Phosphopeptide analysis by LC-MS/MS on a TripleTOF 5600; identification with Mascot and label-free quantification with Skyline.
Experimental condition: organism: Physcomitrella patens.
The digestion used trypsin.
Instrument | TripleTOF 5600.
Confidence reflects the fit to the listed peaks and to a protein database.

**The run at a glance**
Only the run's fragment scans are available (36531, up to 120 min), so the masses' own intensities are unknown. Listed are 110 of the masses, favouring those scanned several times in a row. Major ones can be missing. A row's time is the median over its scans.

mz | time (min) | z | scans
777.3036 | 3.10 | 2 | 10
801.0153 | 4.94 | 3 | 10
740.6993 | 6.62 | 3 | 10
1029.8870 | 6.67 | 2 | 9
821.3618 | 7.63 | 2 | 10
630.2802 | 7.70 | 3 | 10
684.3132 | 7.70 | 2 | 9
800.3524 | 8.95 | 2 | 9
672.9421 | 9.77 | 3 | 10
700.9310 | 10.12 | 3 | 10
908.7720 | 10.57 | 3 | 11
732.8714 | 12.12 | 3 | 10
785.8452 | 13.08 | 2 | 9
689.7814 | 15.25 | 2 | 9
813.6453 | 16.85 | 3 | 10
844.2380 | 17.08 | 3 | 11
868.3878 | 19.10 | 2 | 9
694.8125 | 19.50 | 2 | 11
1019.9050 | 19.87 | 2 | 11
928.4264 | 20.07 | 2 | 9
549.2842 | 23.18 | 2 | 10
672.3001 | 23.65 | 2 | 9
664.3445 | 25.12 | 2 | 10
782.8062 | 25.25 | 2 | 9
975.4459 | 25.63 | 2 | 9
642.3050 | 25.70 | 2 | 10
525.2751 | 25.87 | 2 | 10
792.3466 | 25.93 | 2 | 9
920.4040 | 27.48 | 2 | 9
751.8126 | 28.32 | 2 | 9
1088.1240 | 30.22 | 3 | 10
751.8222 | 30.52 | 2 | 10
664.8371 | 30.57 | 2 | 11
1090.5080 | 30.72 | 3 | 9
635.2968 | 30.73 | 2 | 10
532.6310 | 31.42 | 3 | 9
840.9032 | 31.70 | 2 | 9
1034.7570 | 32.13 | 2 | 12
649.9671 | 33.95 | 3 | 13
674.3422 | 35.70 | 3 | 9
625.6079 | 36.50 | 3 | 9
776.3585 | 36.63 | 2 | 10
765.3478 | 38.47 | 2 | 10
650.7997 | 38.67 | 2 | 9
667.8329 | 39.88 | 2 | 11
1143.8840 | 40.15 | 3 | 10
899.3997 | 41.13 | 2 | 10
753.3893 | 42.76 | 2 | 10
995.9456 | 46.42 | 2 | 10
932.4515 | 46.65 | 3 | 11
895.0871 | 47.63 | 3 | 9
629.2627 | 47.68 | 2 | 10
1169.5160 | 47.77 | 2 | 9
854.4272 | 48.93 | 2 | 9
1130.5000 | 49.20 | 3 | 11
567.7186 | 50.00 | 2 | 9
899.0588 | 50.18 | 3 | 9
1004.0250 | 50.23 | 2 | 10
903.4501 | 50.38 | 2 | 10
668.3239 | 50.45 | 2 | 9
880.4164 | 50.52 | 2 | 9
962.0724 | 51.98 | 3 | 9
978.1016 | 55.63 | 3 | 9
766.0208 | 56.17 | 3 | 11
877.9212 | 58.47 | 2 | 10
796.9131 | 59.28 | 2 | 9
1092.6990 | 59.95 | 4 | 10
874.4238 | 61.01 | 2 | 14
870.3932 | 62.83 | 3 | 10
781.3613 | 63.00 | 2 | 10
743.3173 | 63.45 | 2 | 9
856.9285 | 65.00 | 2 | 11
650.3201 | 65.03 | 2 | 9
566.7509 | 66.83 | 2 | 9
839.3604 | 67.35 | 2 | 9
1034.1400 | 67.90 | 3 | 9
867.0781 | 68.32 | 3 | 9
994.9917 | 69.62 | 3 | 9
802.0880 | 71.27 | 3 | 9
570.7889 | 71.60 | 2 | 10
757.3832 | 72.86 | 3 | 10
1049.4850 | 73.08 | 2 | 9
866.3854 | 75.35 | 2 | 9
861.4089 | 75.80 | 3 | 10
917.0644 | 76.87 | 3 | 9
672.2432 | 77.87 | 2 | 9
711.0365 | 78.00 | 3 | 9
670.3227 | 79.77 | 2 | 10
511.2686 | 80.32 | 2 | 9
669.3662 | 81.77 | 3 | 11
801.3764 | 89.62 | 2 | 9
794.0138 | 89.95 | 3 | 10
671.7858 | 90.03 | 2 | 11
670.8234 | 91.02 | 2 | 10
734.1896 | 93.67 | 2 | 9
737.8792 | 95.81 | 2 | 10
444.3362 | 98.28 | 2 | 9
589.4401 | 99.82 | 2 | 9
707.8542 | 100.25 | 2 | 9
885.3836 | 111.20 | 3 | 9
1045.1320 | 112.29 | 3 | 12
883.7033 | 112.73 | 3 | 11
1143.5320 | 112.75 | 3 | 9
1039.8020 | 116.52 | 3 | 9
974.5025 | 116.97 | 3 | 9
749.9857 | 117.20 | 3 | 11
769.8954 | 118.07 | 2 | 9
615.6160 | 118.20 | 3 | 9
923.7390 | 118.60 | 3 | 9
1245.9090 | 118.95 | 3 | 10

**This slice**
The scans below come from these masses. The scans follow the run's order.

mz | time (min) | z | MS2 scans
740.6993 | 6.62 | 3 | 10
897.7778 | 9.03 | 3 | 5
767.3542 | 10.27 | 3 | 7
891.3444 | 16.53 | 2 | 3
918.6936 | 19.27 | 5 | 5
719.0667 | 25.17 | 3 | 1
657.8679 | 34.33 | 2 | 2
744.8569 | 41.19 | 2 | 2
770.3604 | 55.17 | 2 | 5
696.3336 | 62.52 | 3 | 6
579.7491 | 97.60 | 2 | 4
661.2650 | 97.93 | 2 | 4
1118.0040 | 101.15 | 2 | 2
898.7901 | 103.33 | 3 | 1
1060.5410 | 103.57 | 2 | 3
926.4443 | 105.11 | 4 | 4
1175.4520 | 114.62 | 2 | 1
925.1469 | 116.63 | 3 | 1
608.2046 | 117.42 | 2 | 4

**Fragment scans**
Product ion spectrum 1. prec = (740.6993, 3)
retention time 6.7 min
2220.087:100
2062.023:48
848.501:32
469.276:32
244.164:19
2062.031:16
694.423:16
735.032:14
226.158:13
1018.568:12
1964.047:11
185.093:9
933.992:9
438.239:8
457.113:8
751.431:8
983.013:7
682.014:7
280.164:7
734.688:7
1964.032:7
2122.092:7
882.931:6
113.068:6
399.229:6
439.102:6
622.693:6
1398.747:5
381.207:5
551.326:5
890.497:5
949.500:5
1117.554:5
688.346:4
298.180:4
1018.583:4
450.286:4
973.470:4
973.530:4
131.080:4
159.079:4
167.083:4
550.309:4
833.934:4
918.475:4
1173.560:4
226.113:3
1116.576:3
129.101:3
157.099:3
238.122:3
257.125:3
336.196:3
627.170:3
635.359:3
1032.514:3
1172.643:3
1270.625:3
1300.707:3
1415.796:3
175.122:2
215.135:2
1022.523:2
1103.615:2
Best match: GTPSLTPRLT[+79.9663]PTGS[+79.9663]PKPQPK (0.60); GTPSLT[+79.9663]PRLTPTGS[+79.9663]PKPQPK (0.15); GTPSLTPRLT[+79.9663]PT[+79.9663]GSPKPQPK (0.05); anything else (0.20)
Peak annotations, taking the likeliest candidate:
ion	m/z
y1-18	129.10
a2	131.08
b2	159.08
b3-18	238.12
y2	244.16
b5-18	438.24
y4	469.28
y6	694.42
prec-18(3+)	734.69
prec-17(3+)	735.03
y15-98(2+)	833.93
y15(2+)	882.93
y17-98(2+)	933.99
y10-98	1018.57
y18-18(2+)	1022.52
b11-98	1103.62
y18-98	1964.03
y18	2062.02
prec	2220.09

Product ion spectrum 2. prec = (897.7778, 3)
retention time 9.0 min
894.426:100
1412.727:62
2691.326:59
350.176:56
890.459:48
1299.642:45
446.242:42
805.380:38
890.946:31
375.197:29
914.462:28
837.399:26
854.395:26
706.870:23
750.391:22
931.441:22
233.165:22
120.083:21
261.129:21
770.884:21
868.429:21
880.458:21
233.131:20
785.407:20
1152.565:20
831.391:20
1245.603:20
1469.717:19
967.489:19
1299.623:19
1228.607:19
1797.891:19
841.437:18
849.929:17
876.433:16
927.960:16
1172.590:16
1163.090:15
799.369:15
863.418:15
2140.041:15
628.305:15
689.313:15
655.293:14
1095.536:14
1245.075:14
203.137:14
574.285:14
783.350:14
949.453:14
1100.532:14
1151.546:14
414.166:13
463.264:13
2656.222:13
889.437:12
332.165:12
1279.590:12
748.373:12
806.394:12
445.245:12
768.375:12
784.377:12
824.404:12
Best match: LFNAPIEEGEQAIGAGTVGSSEAIM[+15.9949]LA (0.99)
Peak annotations:
ion	m/z
Imm-F	120.08
y2	203.14
a2	233.17
y3-18	332.17
y3	350.18
b3	375.20
y4-18	445.25
b4	446.24
y4	463.26
int PIEEGE	655.29
b7	785.41
y8	837.40
y9	894.43
b8	914.46
b10	1100.53
y12	1151.55
b11	1228.61
b12	1299.62
b13	1412.73
b14	1469.72
b18	1797.89
b22-18	2140.04
prec	2691.33

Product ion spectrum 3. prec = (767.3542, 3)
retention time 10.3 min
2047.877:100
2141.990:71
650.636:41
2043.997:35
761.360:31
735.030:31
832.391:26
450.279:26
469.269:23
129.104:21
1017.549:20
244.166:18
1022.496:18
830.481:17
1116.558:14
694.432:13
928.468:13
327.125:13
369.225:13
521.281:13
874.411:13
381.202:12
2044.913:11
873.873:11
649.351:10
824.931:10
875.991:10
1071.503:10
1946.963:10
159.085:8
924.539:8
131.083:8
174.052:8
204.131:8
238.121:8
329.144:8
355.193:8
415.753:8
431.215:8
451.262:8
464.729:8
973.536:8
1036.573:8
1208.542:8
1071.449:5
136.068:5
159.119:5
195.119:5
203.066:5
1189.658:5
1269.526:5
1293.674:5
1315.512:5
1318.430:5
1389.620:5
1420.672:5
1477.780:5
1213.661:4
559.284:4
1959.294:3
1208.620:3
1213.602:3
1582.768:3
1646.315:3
Best match: GTPSLT[+79.9663]PRLT[+79.9663]PTGS[+79.9663]PKPQPK (0.55); GTPS[+79.9663]LTPRLT[+79.9663]PTGS[+79.9663]PKPQPK (0.15); anything else (0.30)
Peak annotations, taking the likeliest candidate:
ion	m/z
y1-18	129.10
a2	131.08
b3-18	238.12
y2	244.17
y3-17	355.19
y7(2+)	431.22
y4	469.27
y6	694.43
prec-18(3+)	761.36
y14(2+)	832.39
y18-98(2+)	1022.50
y18(2+)	1071.50
y10	1116.56
y17-98	1946.96
y18-98	2044.00
y17	2044.91
y18	2141.99

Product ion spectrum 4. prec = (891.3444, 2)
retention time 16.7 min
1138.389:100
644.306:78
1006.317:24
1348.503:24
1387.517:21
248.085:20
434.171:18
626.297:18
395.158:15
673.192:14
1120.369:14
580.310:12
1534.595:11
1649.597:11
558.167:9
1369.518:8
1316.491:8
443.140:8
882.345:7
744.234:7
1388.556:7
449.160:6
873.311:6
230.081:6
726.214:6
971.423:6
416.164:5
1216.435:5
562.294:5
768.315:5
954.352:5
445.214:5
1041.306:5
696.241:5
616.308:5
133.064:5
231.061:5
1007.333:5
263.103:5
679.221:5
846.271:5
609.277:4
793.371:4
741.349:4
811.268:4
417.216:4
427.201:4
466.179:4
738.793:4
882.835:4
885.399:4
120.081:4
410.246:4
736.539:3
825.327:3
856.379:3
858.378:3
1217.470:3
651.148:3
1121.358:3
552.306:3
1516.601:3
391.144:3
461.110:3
Best match: AQSM[+15.9949]PLPDDDDDAFDN (0.99)
Peak annotations:
ion	m/z
Imm-F	120.08
y2-18	230.08
y2-17	231.06
y2	248.09
int FD	263.10
y3	395.16
b4-18	416.16
b4	434.17
int PDDD	443.14
y4-17	449.16
int DDDD	461.11
int PDDDD	558.17
a6	616.31
b6-18	626.30
b6	644.31
int PDDDDD	673.19
y6-17	679.22
y6	696.24
b7	741.35
y7	811.27
b8	856.38
prec-18(2+)	882.35
prec-17(2+)	882.84
b9	971.42
y9	1041.31
y10-18	1120.37
y10-17	1121.36
y10	1138.39
b12	1316.49
y12	1348.50
b13-18	1369.52
b13	1387.52
b14-18	1516.60
b14	1534.60
b15	1649.60

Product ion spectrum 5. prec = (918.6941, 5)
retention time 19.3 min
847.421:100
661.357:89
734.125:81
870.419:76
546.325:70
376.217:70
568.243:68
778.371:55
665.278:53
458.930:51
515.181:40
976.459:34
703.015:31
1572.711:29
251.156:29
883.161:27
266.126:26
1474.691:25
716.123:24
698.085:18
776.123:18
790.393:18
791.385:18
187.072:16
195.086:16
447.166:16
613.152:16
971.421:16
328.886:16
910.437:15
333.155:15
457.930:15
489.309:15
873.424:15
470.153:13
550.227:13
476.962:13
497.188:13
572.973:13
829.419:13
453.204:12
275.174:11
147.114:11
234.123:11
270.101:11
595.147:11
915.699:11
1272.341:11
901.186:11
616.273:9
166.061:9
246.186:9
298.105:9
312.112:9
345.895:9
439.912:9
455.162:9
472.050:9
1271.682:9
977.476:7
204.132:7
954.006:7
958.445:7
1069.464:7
Best match: unidentified

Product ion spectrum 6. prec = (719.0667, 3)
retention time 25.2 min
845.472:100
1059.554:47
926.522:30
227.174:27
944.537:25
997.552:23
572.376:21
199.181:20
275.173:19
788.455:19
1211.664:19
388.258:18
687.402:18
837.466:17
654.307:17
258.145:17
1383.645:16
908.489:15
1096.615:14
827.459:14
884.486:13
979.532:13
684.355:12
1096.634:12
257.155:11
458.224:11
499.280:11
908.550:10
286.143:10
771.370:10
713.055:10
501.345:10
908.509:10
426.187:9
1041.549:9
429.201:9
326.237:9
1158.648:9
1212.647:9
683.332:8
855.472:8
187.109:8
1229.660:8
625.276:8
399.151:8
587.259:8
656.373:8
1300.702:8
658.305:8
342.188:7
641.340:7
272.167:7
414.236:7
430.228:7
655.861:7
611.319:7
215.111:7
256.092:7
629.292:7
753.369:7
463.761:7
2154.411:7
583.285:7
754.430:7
Best match: ILVLDEATAAVDVGTDALIQK (0.99)
Peak annotations:
ion	m/z
a2	199.18
b2	227.17
y2-17	258.15
y2	275.17
y3	388.26
y8-18(2+)	414.24
int LDEA	429.20
y9-18(2+)	463.76
y4	501.35
y5	572.38
y6	687.40
prec-18(3+)	713.06
b7	754.43
y7	788.46
y8-18	827.46
b8-18	837.47
y8	845.47
b8	855.47
b9-18	908.51
b9	926.52
y9	944.54
b10-18	979.53
b10	997.55
y10-18	1041.55
y10	1059.55
b11	1096.63
y11	1158.65
b12	1211.66
y12-17	1212.65
y12	1229.66
y13	1300.70

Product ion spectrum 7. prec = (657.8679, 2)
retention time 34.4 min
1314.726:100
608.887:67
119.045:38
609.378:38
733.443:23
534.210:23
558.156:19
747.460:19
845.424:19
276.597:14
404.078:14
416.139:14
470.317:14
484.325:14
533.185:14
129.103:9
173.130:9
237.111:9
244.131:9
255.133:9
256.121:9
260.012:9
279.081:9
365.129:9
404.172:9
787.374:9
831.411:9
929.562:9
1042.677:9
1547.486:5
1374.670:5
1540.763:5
Best match: SLLRPPS[+79.9663]PVLR (0.90)
Peak annotations:
ion	m/z
a2	173.13
b4	470.32
y4	484.33
prec-98(2+)	608.89
b7-98	733.44
y7-98	747.46
b7	831.41
y7	845.42
b9-98	929.56
prec	1314.73

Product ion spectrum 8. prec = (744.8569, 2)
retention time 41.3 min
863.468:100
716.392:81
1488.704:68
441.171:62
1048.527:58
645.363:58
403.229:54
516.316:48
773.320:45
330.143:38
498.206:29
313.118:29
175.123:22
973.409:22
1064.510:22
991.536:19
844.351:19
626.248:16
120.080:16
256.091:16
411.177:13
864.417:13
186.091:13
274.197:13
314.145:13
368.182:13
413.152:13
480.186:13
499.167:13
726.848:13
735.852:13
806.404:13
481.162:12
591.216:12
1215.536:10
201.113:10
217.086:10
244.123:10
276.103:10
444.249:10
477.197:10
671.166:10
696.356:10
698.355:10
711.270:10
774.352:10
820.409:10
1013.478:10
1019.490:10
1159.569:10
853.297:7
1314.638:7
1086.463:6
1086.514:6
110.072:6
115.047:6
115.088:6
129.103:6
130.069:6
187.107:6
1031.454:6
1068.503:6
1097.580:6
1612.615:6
Best match: [-17.0265]-QSGGQGQFAEIEVR (0.99)
Peak annotations:
ion	m/z
Imm-F	120.08
b3	256.09
b4	313.12
int QGQ	314.15
int SGGQ	330.14
y3	403.23
b5	441.17
b6-18	480.19
b6-17	481.16
y4	516.32
b7	626.25
y5	645.36
y6	716.39
prec-18(2+)	735.85
b8	773.32
b9	844.35
y7	863.47
b10	973.41
y8	991.54
y9	1048.53
y10-17	1159.57
b12	1215.54
prec	1488.70

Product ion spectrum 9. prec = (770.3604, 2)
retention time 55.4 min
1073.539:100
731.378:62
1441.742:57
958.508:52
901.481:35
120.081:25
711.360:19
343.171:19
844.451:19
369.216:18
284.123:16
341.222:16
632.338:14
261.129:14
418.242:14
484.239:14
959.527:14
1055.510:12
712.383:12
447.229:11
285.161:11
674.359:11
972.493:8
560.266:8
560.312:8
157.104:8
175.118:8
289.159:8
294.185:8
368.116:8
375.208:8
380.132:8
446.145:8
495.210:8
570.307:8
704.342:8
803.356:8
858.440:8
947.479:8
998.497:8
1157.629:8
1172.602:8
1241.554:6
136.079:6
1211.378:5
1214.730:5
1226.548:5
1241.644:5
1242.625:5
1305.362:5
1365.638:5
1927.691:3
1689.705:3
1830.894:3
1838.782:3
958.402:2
Best match: S[+79.9663]LSVDGGLGNLTGNR (0.70); SLS[+79.9663]VDGGLGNLTGNR (0.25)
Peak annotations, taking the likeliest candidate:
ion	m/z
y1	175.12
y2	289.16
b3	368.12
b4-98	369.22
y4	447.23
b5-98	484.24
y5	560.31
y6	674.36
b8-98	711.36
y7	731.38
y8	844.45
y9	901.48
y10	958.51
y11-18	1055.51
y11	1073.54
y12	1172.60
y13-18	1241.64
y13-17	1242.63

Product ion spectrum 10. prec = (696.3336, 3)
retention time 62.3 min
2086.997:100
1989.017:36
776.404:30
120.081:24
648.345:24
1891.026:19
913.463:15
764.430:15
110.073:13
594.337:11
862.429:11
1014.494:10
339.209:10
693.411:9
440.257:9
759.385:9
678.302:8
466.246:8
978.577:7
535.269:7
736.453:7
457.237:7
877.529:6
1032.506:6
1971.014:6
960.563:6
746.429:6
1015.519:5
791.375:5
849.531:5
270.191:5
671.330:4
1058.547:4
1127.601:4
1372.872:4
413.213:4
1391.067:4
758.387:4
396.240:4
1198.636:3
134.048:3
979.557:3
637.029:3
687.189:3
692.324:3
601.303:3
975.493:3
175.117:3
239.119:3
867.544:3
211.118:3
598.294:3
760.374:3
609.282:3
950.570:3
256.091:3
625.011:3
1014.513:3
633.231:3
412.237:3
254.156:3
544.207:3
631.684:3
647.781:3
Best match: RLS[+79.9663]TPGVALTHQLS[+79.9663]FGSR (0.35); RLST[+79.9663]PGVALTHQLS[+79.9663]FGSR (0.30); RLS[+79.9663]TPGVALTHQLSFGS[+79.9663]R (0.20); RLST[+79.9663]PGVALTHQLSFGS[+79.9663]R (0.15)
Peak annotations, taking the likeliest candidate:
ion	m/z
Imm-H	110.07
Imm-F	120.08
y1	175.12
b2	270.19
b3-98	339.21
b4-98	440.26
y8-98(2+)	457.24
y4	466.25
y5-98	535.27
b6-98	594.34
b11-18(2+)	598.29
y5	633.23
y6-98	648.35
b12(2+)	671.33
b6	692.32
b7-98	693.41
b8-98	764.43
y7-98	776.40
b7	791.38
b8	862.43
b9-98	877.53
y8-98	913.46
b9	975.49
b10-98	978.58
y9-98	1014.51
b10-18	1058.55
y10-98	1127.60
y11-98	1198.64

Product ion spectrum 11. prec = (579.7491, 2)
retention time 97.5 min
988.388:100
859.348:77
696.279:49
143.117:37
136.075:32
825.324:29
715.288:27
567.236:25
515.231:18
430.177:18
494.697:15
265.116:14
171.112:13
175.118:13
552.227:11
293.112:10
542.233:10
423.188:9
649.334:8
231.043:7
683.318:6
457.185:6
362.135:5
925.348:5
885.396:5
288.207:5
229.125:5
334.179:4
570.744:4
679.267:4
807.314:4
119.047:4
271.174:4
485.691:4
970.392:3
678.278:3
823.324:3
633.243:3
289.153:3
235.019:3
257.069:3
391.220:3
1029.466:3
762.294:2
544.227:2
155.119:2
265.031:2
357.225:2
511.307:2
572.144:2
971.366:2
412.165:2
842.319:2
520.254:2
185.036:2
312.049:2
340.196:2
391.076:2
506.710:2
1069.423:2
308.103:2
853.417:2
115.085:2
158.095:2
Best match: AVYEC[+305.0682]LR (0.90)
Peak annotations:
ion	m/z
Imm-Y	136.08
a2	143.12
y1-17	158.10
b2	171.11
y1	175.12
int YE-28	265.12
y2-17	271.17
y2	288.21
int YE	293.11
b3	334.18
y5-18(2+)	485.69
y5(2+)	494.70
y6(2+)	544.23
prec-18(2+)	570.74
y3-17	679.27
y3	696.28
y4-18	807.31
y4	825.32
y5-18	970.39
y5-17	971.37
y5	988.39
y6-18	1069.42

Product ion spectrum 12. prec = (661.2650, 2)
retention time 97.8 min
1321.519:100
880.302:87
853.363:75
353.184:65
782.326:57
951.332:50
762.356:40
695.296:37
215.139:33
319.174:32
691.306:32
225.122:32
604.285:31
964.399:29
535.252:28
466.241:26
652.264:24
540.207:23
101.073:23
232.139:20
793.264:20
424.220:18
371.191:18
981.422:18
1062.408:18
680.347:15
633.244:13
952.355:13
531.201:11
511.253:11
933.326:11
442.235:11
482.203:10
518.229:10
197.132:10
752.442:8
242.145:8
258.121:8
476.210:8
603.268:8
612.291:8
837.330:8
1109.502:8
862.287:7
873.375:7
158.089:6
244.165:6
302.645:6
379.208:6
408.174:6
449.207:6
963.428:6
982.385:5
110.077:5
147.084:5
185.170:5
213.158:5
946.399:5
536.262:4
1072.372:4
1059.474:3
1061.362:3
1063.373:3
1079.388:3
Best match: ELQASC[+57.0215]S[+79.9663]FSGR (0.99)
Peak annotations:
ion	m/z
a2	215.14
b2-18	225.12
y2	232.14
y3	319.17
b3-18	353.18
b3	371.19
b4-18	424.22
b4	442.24
y4-17	449.21
y4	466.24
b5-18	511.25
y9-18(2+)	531.20
y5-98	535.25
y9(2+)	540.21
y5	633.24
prec-18(2+)	652.26
y6-98	695.30
y7-98	782.33
y6	793.26
y8-98	853.36
y7-18	862.29
y7	880.30
y8-18	933.33
y8	951.33
y9-98	981.42
b9-18	1072.37
y9	1079.39
prec	1321.52

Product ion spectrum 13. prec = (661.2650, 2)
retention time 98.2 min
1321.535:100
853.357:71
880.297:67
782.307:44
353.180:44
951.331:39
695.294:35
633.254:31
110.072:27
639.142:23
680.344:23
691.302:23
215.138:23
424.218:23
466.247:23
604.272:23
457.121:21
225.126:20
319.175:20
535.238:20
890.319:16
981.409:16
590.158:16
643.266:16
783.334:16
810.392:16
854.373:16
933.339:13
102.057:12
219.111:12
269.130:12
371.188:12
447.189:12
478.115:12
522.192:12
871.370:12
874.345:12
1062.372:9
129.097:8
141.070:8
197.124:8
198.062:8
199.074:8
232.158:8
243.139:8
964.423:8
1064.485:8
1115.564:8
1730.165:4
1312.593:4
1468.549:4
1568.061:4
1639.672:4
Same precursor as scan 12 and at about the same time. Shared peaks include scan 12's b3, y3, y4, y7 and y8.
Best match: ELQASC[+57.0215]S[+79.9663]FSGR (0.95)
Peak annotations:
ion	m/z
a2	215.14
b2-18	225.13
b2	243.14
y3	319.18
b3-18	353.18
b3	371.19
b4-18	424.22
y4	466.25
y6-98	695.29
y8-98	853.36
y7	880.30
y8-18	933.34
y8	951.33
y9-98	981.41
y9-17	1062.37

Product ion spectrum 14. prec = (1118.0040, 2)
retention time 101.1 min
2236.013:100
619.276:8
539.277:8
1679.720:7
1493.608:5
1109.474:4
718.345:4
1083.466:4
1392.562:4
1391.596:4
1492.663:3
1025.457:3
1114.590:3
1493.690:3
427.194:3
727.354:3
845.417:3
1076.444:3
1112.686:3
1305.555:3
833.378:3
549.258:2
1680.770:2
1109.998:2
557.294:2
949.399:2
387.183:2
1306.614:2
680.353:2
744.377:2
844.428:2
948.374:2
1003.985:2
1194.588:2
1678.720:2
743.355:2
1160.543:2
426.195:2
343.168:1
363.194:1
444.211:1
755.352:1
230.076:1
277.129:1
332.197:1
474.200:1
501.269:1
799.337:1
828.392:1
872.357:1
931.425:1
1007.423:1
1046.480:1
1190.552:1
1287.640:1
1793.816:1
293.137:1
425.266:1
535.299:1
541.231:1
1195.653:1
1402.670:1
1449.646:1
Best match: DNLTLWTSDLQDDVGDDQGK (0.99)
Peak annotations:
ion	m/z
b2	230.08
y3	332.20
b3	343.17
b4-18	426.20
b4-17	427.19
b4	444.21
b5-18	539.28
b5	557.29
y6	619.28
y7	718.35
y8	833.38
b7	844.43
y9	948.37
b9	1046.48
y10	1076.44
prec-17(2+)	1109.47
b11	1287.64
y13	1391.60
b12	1402.67
y14	1492.66
y15	1678.72

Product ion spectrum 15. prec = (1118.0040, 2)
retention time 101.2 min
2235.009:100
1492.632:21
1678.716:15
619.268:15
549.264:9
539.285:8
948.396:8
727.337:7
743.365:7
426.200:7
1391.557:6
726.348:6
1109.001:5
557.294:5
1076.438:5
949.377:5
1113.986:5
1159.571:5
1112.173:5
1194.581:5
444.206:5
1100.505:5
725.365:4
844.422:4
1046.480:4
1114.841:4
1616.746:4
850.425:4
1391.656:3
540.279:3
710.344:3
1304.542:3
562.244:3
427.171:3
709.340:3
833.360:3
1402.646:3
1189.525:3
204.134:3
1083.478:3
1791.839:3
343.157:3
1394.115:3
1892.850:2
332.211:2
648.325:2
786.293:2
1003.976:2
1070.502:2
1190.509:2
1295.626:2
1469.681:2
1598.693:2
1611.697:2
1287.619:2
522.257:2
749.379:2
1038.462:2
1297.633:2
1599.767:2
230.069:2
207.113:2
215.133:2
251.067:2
The same precursor as scan 14 and at about the same time. The peaks in common include that scan's b11, b12, y6, y8, y9, y10, y14 and y15.
Best match: DNLTLWTSDLQDDVGDDQGK (0.99)
Peak annotations:
ion	m/z
y2	204.13
b3	343.16
b4-18	426.20
b4	444.21
b5-18	539.29
b5	557.29
y5	562.24
y6	619.27
b6-18	725.37
b6-17	726.35
b6	743.37
y8	833.36
b7	844.42
y9	948.40
b9	1046.48
y10	1076.44
prec-18(2+)	1109.00
b10	1159.57
y11	1189.53
b11	1287.62
y12	1304.54
b12	1402.65
y14	1492.63
b14	1616.75
y15	1678.72
y17	1892.85
prec	2235.01

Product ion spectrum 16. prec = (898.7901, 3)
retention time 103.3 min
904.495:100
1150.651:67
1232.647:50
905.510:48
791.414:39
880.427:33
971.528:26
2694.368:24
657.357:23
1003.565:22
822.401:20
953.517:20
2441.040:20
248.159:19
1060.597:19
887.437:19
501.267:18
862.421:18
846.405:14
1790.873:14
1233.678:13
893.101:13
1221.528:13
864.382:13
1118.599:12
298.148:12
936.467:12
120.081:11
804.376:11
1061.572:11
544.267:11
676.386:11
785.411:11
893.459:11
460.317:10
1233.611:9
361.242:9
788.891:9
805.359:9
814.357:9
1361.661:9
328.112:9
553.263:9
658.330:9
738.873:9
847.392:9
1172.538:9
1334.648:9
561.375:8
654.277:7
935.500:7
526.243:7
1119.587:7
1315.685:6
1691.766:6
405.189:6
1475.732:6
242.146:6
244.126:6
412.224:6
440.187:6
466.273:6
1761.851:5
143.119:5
Best match: GLANGTGTLSVFTNEN[+0.9840]GGVIDDTVITK (0.65); anything else (0.35)
Peak annotations:
ion	m/z
Imm-F	120.08
a2	143.12
b3	242.15
y2	248.16
y3	361.24
y4	460.32
b7-18	553.26
y6	676.39
b9	785.41
y15(2+)	788.89
y7	791.41
y16(2+)	862.42
prec-17(3+)	893.10
y8	904.50
b11-18	953.52
b11	971.53
y9	1003.57
y10	1060.60
b12	1118.60
y12	1232.65
b14-18	1315.69
y13	1361.66
y14	1475.73
b18	1691.77
b19	1790.87

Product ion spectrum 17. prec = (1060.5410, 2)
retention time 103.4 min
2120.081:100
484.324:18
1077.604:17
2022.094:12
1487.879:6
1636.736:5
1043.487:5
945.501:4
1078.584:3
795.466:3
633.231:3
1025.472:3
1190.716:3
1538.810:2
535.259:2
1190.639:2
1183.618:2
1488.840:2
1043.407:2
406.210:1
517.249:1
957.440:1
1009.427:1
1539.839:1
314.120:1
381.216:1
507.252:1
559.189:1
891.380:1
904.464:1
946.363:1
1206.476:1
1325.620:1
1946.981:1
Best match: [-17.0265]-QPS[+79.9663]KEPSLIPGGAPVDPLVR (0.90)
Peak annotations:
ion	m/z
b4-98	406.21
y4	484.32
b5-98	535.26
b5	633.23
y7	795.47
b9-98	945.50
b9-18	1025.47
b9	1043.49
y11	1077.60
b13	1325.62
y15	1487.88
b16-98	1538.81
b16	1636.74
prec	2120.08

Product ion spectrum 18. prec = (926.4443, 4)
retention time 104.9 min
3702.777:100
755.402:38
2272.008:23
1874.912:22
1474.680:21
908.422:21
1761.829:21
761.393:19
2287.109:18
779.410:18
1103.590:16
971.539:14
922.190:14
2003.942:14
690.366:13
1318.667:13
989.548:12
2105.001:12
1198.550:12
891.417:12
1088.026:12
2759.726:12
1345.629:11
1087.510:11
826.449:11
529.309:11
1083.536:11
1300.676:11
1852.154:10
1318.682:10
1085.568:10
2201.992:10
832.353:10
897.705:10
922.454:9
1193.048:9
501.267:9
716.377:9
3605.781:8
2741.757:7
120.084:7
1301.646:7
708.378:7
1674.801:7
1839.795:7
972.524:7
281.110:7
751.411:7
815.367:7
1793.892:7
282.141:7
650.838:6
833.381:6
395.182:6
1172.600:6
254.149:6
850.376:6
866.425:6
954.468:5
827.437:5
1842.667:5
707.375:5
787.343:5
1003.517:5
Best match: EGLASIHAPINSQLS[+79.9663]TELSTVEFDEQAPEERPK (0.75); EGLASIHAPINSQLST[+79.9663]ELSTVEFDEQAPEERPK (0.20)
Peak annotations, taking the likeliest candidate:
ion	m/z
Imm-F	120.08
b3-18	282.14
y4	529.31
b13-18(2+)	650.84
b7-18	690.37
b14-18(2+)	707.38
b7	708.38
b14(2+)	716.38
a8	751.41
y6	755.40
b8-18	761.39
b8	779.41
y7	826.45
prec-17(4+)	922.19
b10-18	971.54
b10	989.55
y9	1083.54
b11-18	1085.57
y19-98(2+)	1087.51
b11	1103.59
b12-18	1172.60
y20(2+)	1193.05
y10	1198.55
b13-18	1300.68
b13-17	1301.65
b13	1318.68
y11	1345.63
y12	1474.68
y14	1674.80
y15	1761.83
y16	1874.91
y17	2003.94
y18	2105.00
y19	2272.01
y20-98	2287.11

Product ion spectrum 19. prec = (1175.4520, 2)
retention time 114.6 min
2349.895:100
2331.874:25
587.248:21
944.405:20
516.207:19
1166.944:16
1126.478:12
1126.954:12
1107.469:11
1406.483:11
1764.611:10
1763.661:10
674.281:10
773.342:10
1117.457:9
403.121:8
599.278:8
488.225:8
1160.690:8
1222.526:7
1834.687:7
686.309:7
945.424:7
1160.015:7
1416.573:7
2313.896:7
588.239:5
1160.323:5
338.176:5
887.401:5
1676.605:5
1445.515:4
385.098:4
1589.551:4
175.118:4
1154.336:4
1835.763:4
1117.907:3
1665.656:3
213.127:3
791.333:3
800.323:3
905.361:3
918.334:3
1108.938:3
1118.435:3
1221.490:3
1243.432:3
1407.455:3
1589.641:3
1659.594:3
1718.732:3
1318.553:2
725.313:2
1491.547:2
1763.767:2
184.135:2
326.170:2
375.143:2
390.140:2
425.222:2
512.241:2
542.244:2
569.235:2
Best match: [-17.0265]-QM[+15.9949]SGLASSGSS[+79.9663]GNYGNSSSSSYR (0.90)
Peak annotations:
ion	m/z
y1	175.12
y2	338.18
b4	403.12
y3	425.22
y4	512.24
b5	516.21
b6-18	569.24
b6	587.25
y5	599.28
b7	674.28
y6	686.31
y7	773.34
b9-18	800.32
y8	887.40
b10	905.36
y9	944.41
y10	1107.47
prec-98(2+)	1126.48
prec-17(2+)	1166.94
y11	1221.49
b13	1243.43
b14	1406.48
y13	1445.52
y16-17	1659.59
y17-98	1665.66
y16	1676.61
y17	1763.66
y18	1834.69
prec	2349.90

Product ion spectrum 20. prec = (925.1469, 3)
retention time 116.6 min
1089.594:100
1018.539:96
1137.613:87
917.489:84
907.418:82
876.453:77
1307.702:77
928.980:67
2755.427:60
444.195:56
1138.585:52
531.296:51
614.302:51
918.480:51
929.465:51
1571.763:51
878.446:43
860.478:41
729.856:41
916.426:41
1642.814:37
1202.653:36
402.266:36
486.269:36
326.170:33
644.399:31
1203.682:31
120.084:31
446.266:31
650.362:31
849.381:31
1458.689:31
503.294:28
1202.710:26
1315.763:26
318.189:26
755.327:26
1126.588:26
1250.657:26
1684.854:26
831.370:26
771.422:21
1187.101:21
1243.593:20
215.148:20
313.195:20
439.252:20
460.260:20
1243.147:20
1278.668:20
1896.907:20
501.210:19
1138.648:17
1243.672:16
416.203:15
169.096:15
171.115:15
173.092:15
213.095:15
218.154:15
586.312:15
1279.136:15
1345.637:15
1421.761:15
Best match: LSC[+57.0215]NSTDNKPDLIILATGSELEIAAK (0.90)
Peak annotations:
ion	m/z
y2	218.15
int PDL	326.17
y4	402.27
y6	644.40
b13(2+)	729.86
y8	860.48
b16(2+)	878.45
y9	917.49
b17(2+)	928.98
y10	1018.54
y11	1089.59
y12	1202.65
b23(2+)	1243.15
b24(2+)	1278.67
y13	1315.76
b13	1458.69
b14	1571.76
b15	1684.85
b18-17	1896.91

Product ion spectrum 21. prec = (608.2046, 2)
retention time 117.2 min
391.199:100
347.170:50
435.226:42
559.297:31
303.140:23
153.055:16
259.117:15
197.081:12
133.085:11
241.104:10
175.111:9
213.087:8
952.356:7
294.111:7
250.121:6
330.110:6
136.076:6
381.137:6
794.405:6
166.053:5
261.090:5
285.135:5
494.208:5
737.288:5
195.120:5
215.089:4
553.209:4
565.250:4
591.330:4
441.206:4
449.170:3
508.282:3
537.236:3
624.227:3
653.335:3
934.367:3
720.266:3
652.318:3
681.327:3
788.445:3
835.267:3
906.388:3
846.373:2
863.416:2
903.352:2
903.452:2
Best match: NYS[+79.9663]FAGDSQM[+15.9949] (0.90)
Peak annotations:
ion	m/z
Imm-Y	136.08
y1	166.05
a2	250.12
b2-17	261.09
y2	294.11
y3	381.14
b4-98	494.21
y6	624.23
b7-98	737.29
b7	835.27

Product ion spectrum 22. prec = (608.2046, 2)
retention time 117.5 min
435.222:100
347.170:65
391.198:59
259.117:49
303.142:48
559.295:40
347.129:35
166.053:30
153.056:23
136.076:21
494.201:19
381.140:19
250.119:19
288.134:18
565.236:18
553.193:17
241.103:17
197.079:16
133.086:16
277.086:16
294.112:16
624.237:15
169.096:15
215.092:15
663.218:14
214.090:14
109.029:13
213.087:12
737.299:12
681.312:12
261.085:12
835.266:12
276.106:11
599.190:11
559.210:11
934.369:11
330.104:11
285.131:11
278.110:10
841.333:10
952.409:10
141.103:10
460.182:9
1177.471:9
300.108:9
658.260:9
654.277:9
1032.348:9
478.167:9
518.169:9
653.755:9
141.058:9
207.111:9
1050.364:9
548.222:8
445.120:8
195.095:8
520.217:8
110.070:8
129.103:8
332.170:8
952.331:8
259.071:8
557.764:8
The same precursor as scan 21 and at about the same time. Shared peaks include that scan's b7, y1, y2, y3 and y6.
Best match: NYS[+79.9663]FAGDSQM[+15.9949] (0.99)
Peak annotations:
ion	m/z
Imm-Y	136.08
y1	166.05
a2	250.12
b2-17	261.09
y2-17	277.09
b2	278.11
y2	294.11
b3-98	347.13
y3	381.14
b3	445.12
y4-18	478.17
b4-98	494.20
y5	553.19
prec-98(2+)	559.21
b5-98	565.24
prec-18(2+)	599.19
y6	624.24
b5	663.22
b7-98	737.30
b7	835.27
b9-18	1032.35
b9	1050.36

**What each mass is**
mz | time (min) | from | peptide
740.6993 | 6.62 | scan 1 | GTPSLTPRLT[+79.9663]PTGS[+79.9663]PKPQPK (site uncertain)
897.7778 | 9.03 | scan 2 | LFNAPIEEGEQAIGAGTVGSSEAIM[+15.9949]LA
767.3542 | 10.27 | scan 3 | GTPSLT[+79.9663]PRLT[+79.9663]PTGS[+79.9663]PKPQPK (uncertain)
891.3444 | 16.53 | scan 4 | AQSM[+15.9949]PLPDDDDDAFDN
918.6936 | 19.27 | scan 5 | no label
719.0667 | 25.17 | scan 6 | ILVLDEATAAVDVGTDALIQK
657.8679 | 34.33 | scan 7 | SLLRPPS[+79.9663]PVLR
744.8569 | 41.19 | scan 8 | [-17.0265]-QSGGQGQFAEIEVR
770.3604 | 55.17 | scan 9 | S[+79.9663]LSVDGGLGNLTGNR (site uncertain)
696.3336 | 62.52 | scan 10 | RLS[+79.9663]TPGVALTHQLS[+79.9663]FGSR (site uncertain)
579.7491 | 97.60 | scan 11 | AVYEC[+305.0682]LR
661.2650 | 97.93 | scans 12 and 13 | ELQASC[+57.0215]S[+79.9663]FSGR
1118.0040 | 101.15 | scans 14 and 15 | DNLTLWTSDLQDDVGDDQGK
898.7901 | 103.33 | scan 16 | GLANGTGTLSVFTNEN[+0.9840]GGVIDDTVITK (uncertain)
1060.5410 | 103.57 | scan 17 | [-17.0265]-QPS[+79.9663]KEPSLIPGGAPVDPLVR
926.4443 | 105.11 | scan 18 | EGLASIHAPINSQLS[+79.9663]TELSTVEFDEQAPEERPK (site uncertain)
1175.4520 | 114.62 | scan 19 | [-17.0265]-QM[+15.9949]SGLASSGSS[+79.9663]GNYGNSSSSSYR
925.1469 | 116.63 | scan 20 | LSC[+57.0215]NSTDNKPDLIILATGSELEIAAK
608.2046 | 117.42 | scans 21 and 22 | NYS[+79.9663]FAGDSQM[+15.9949]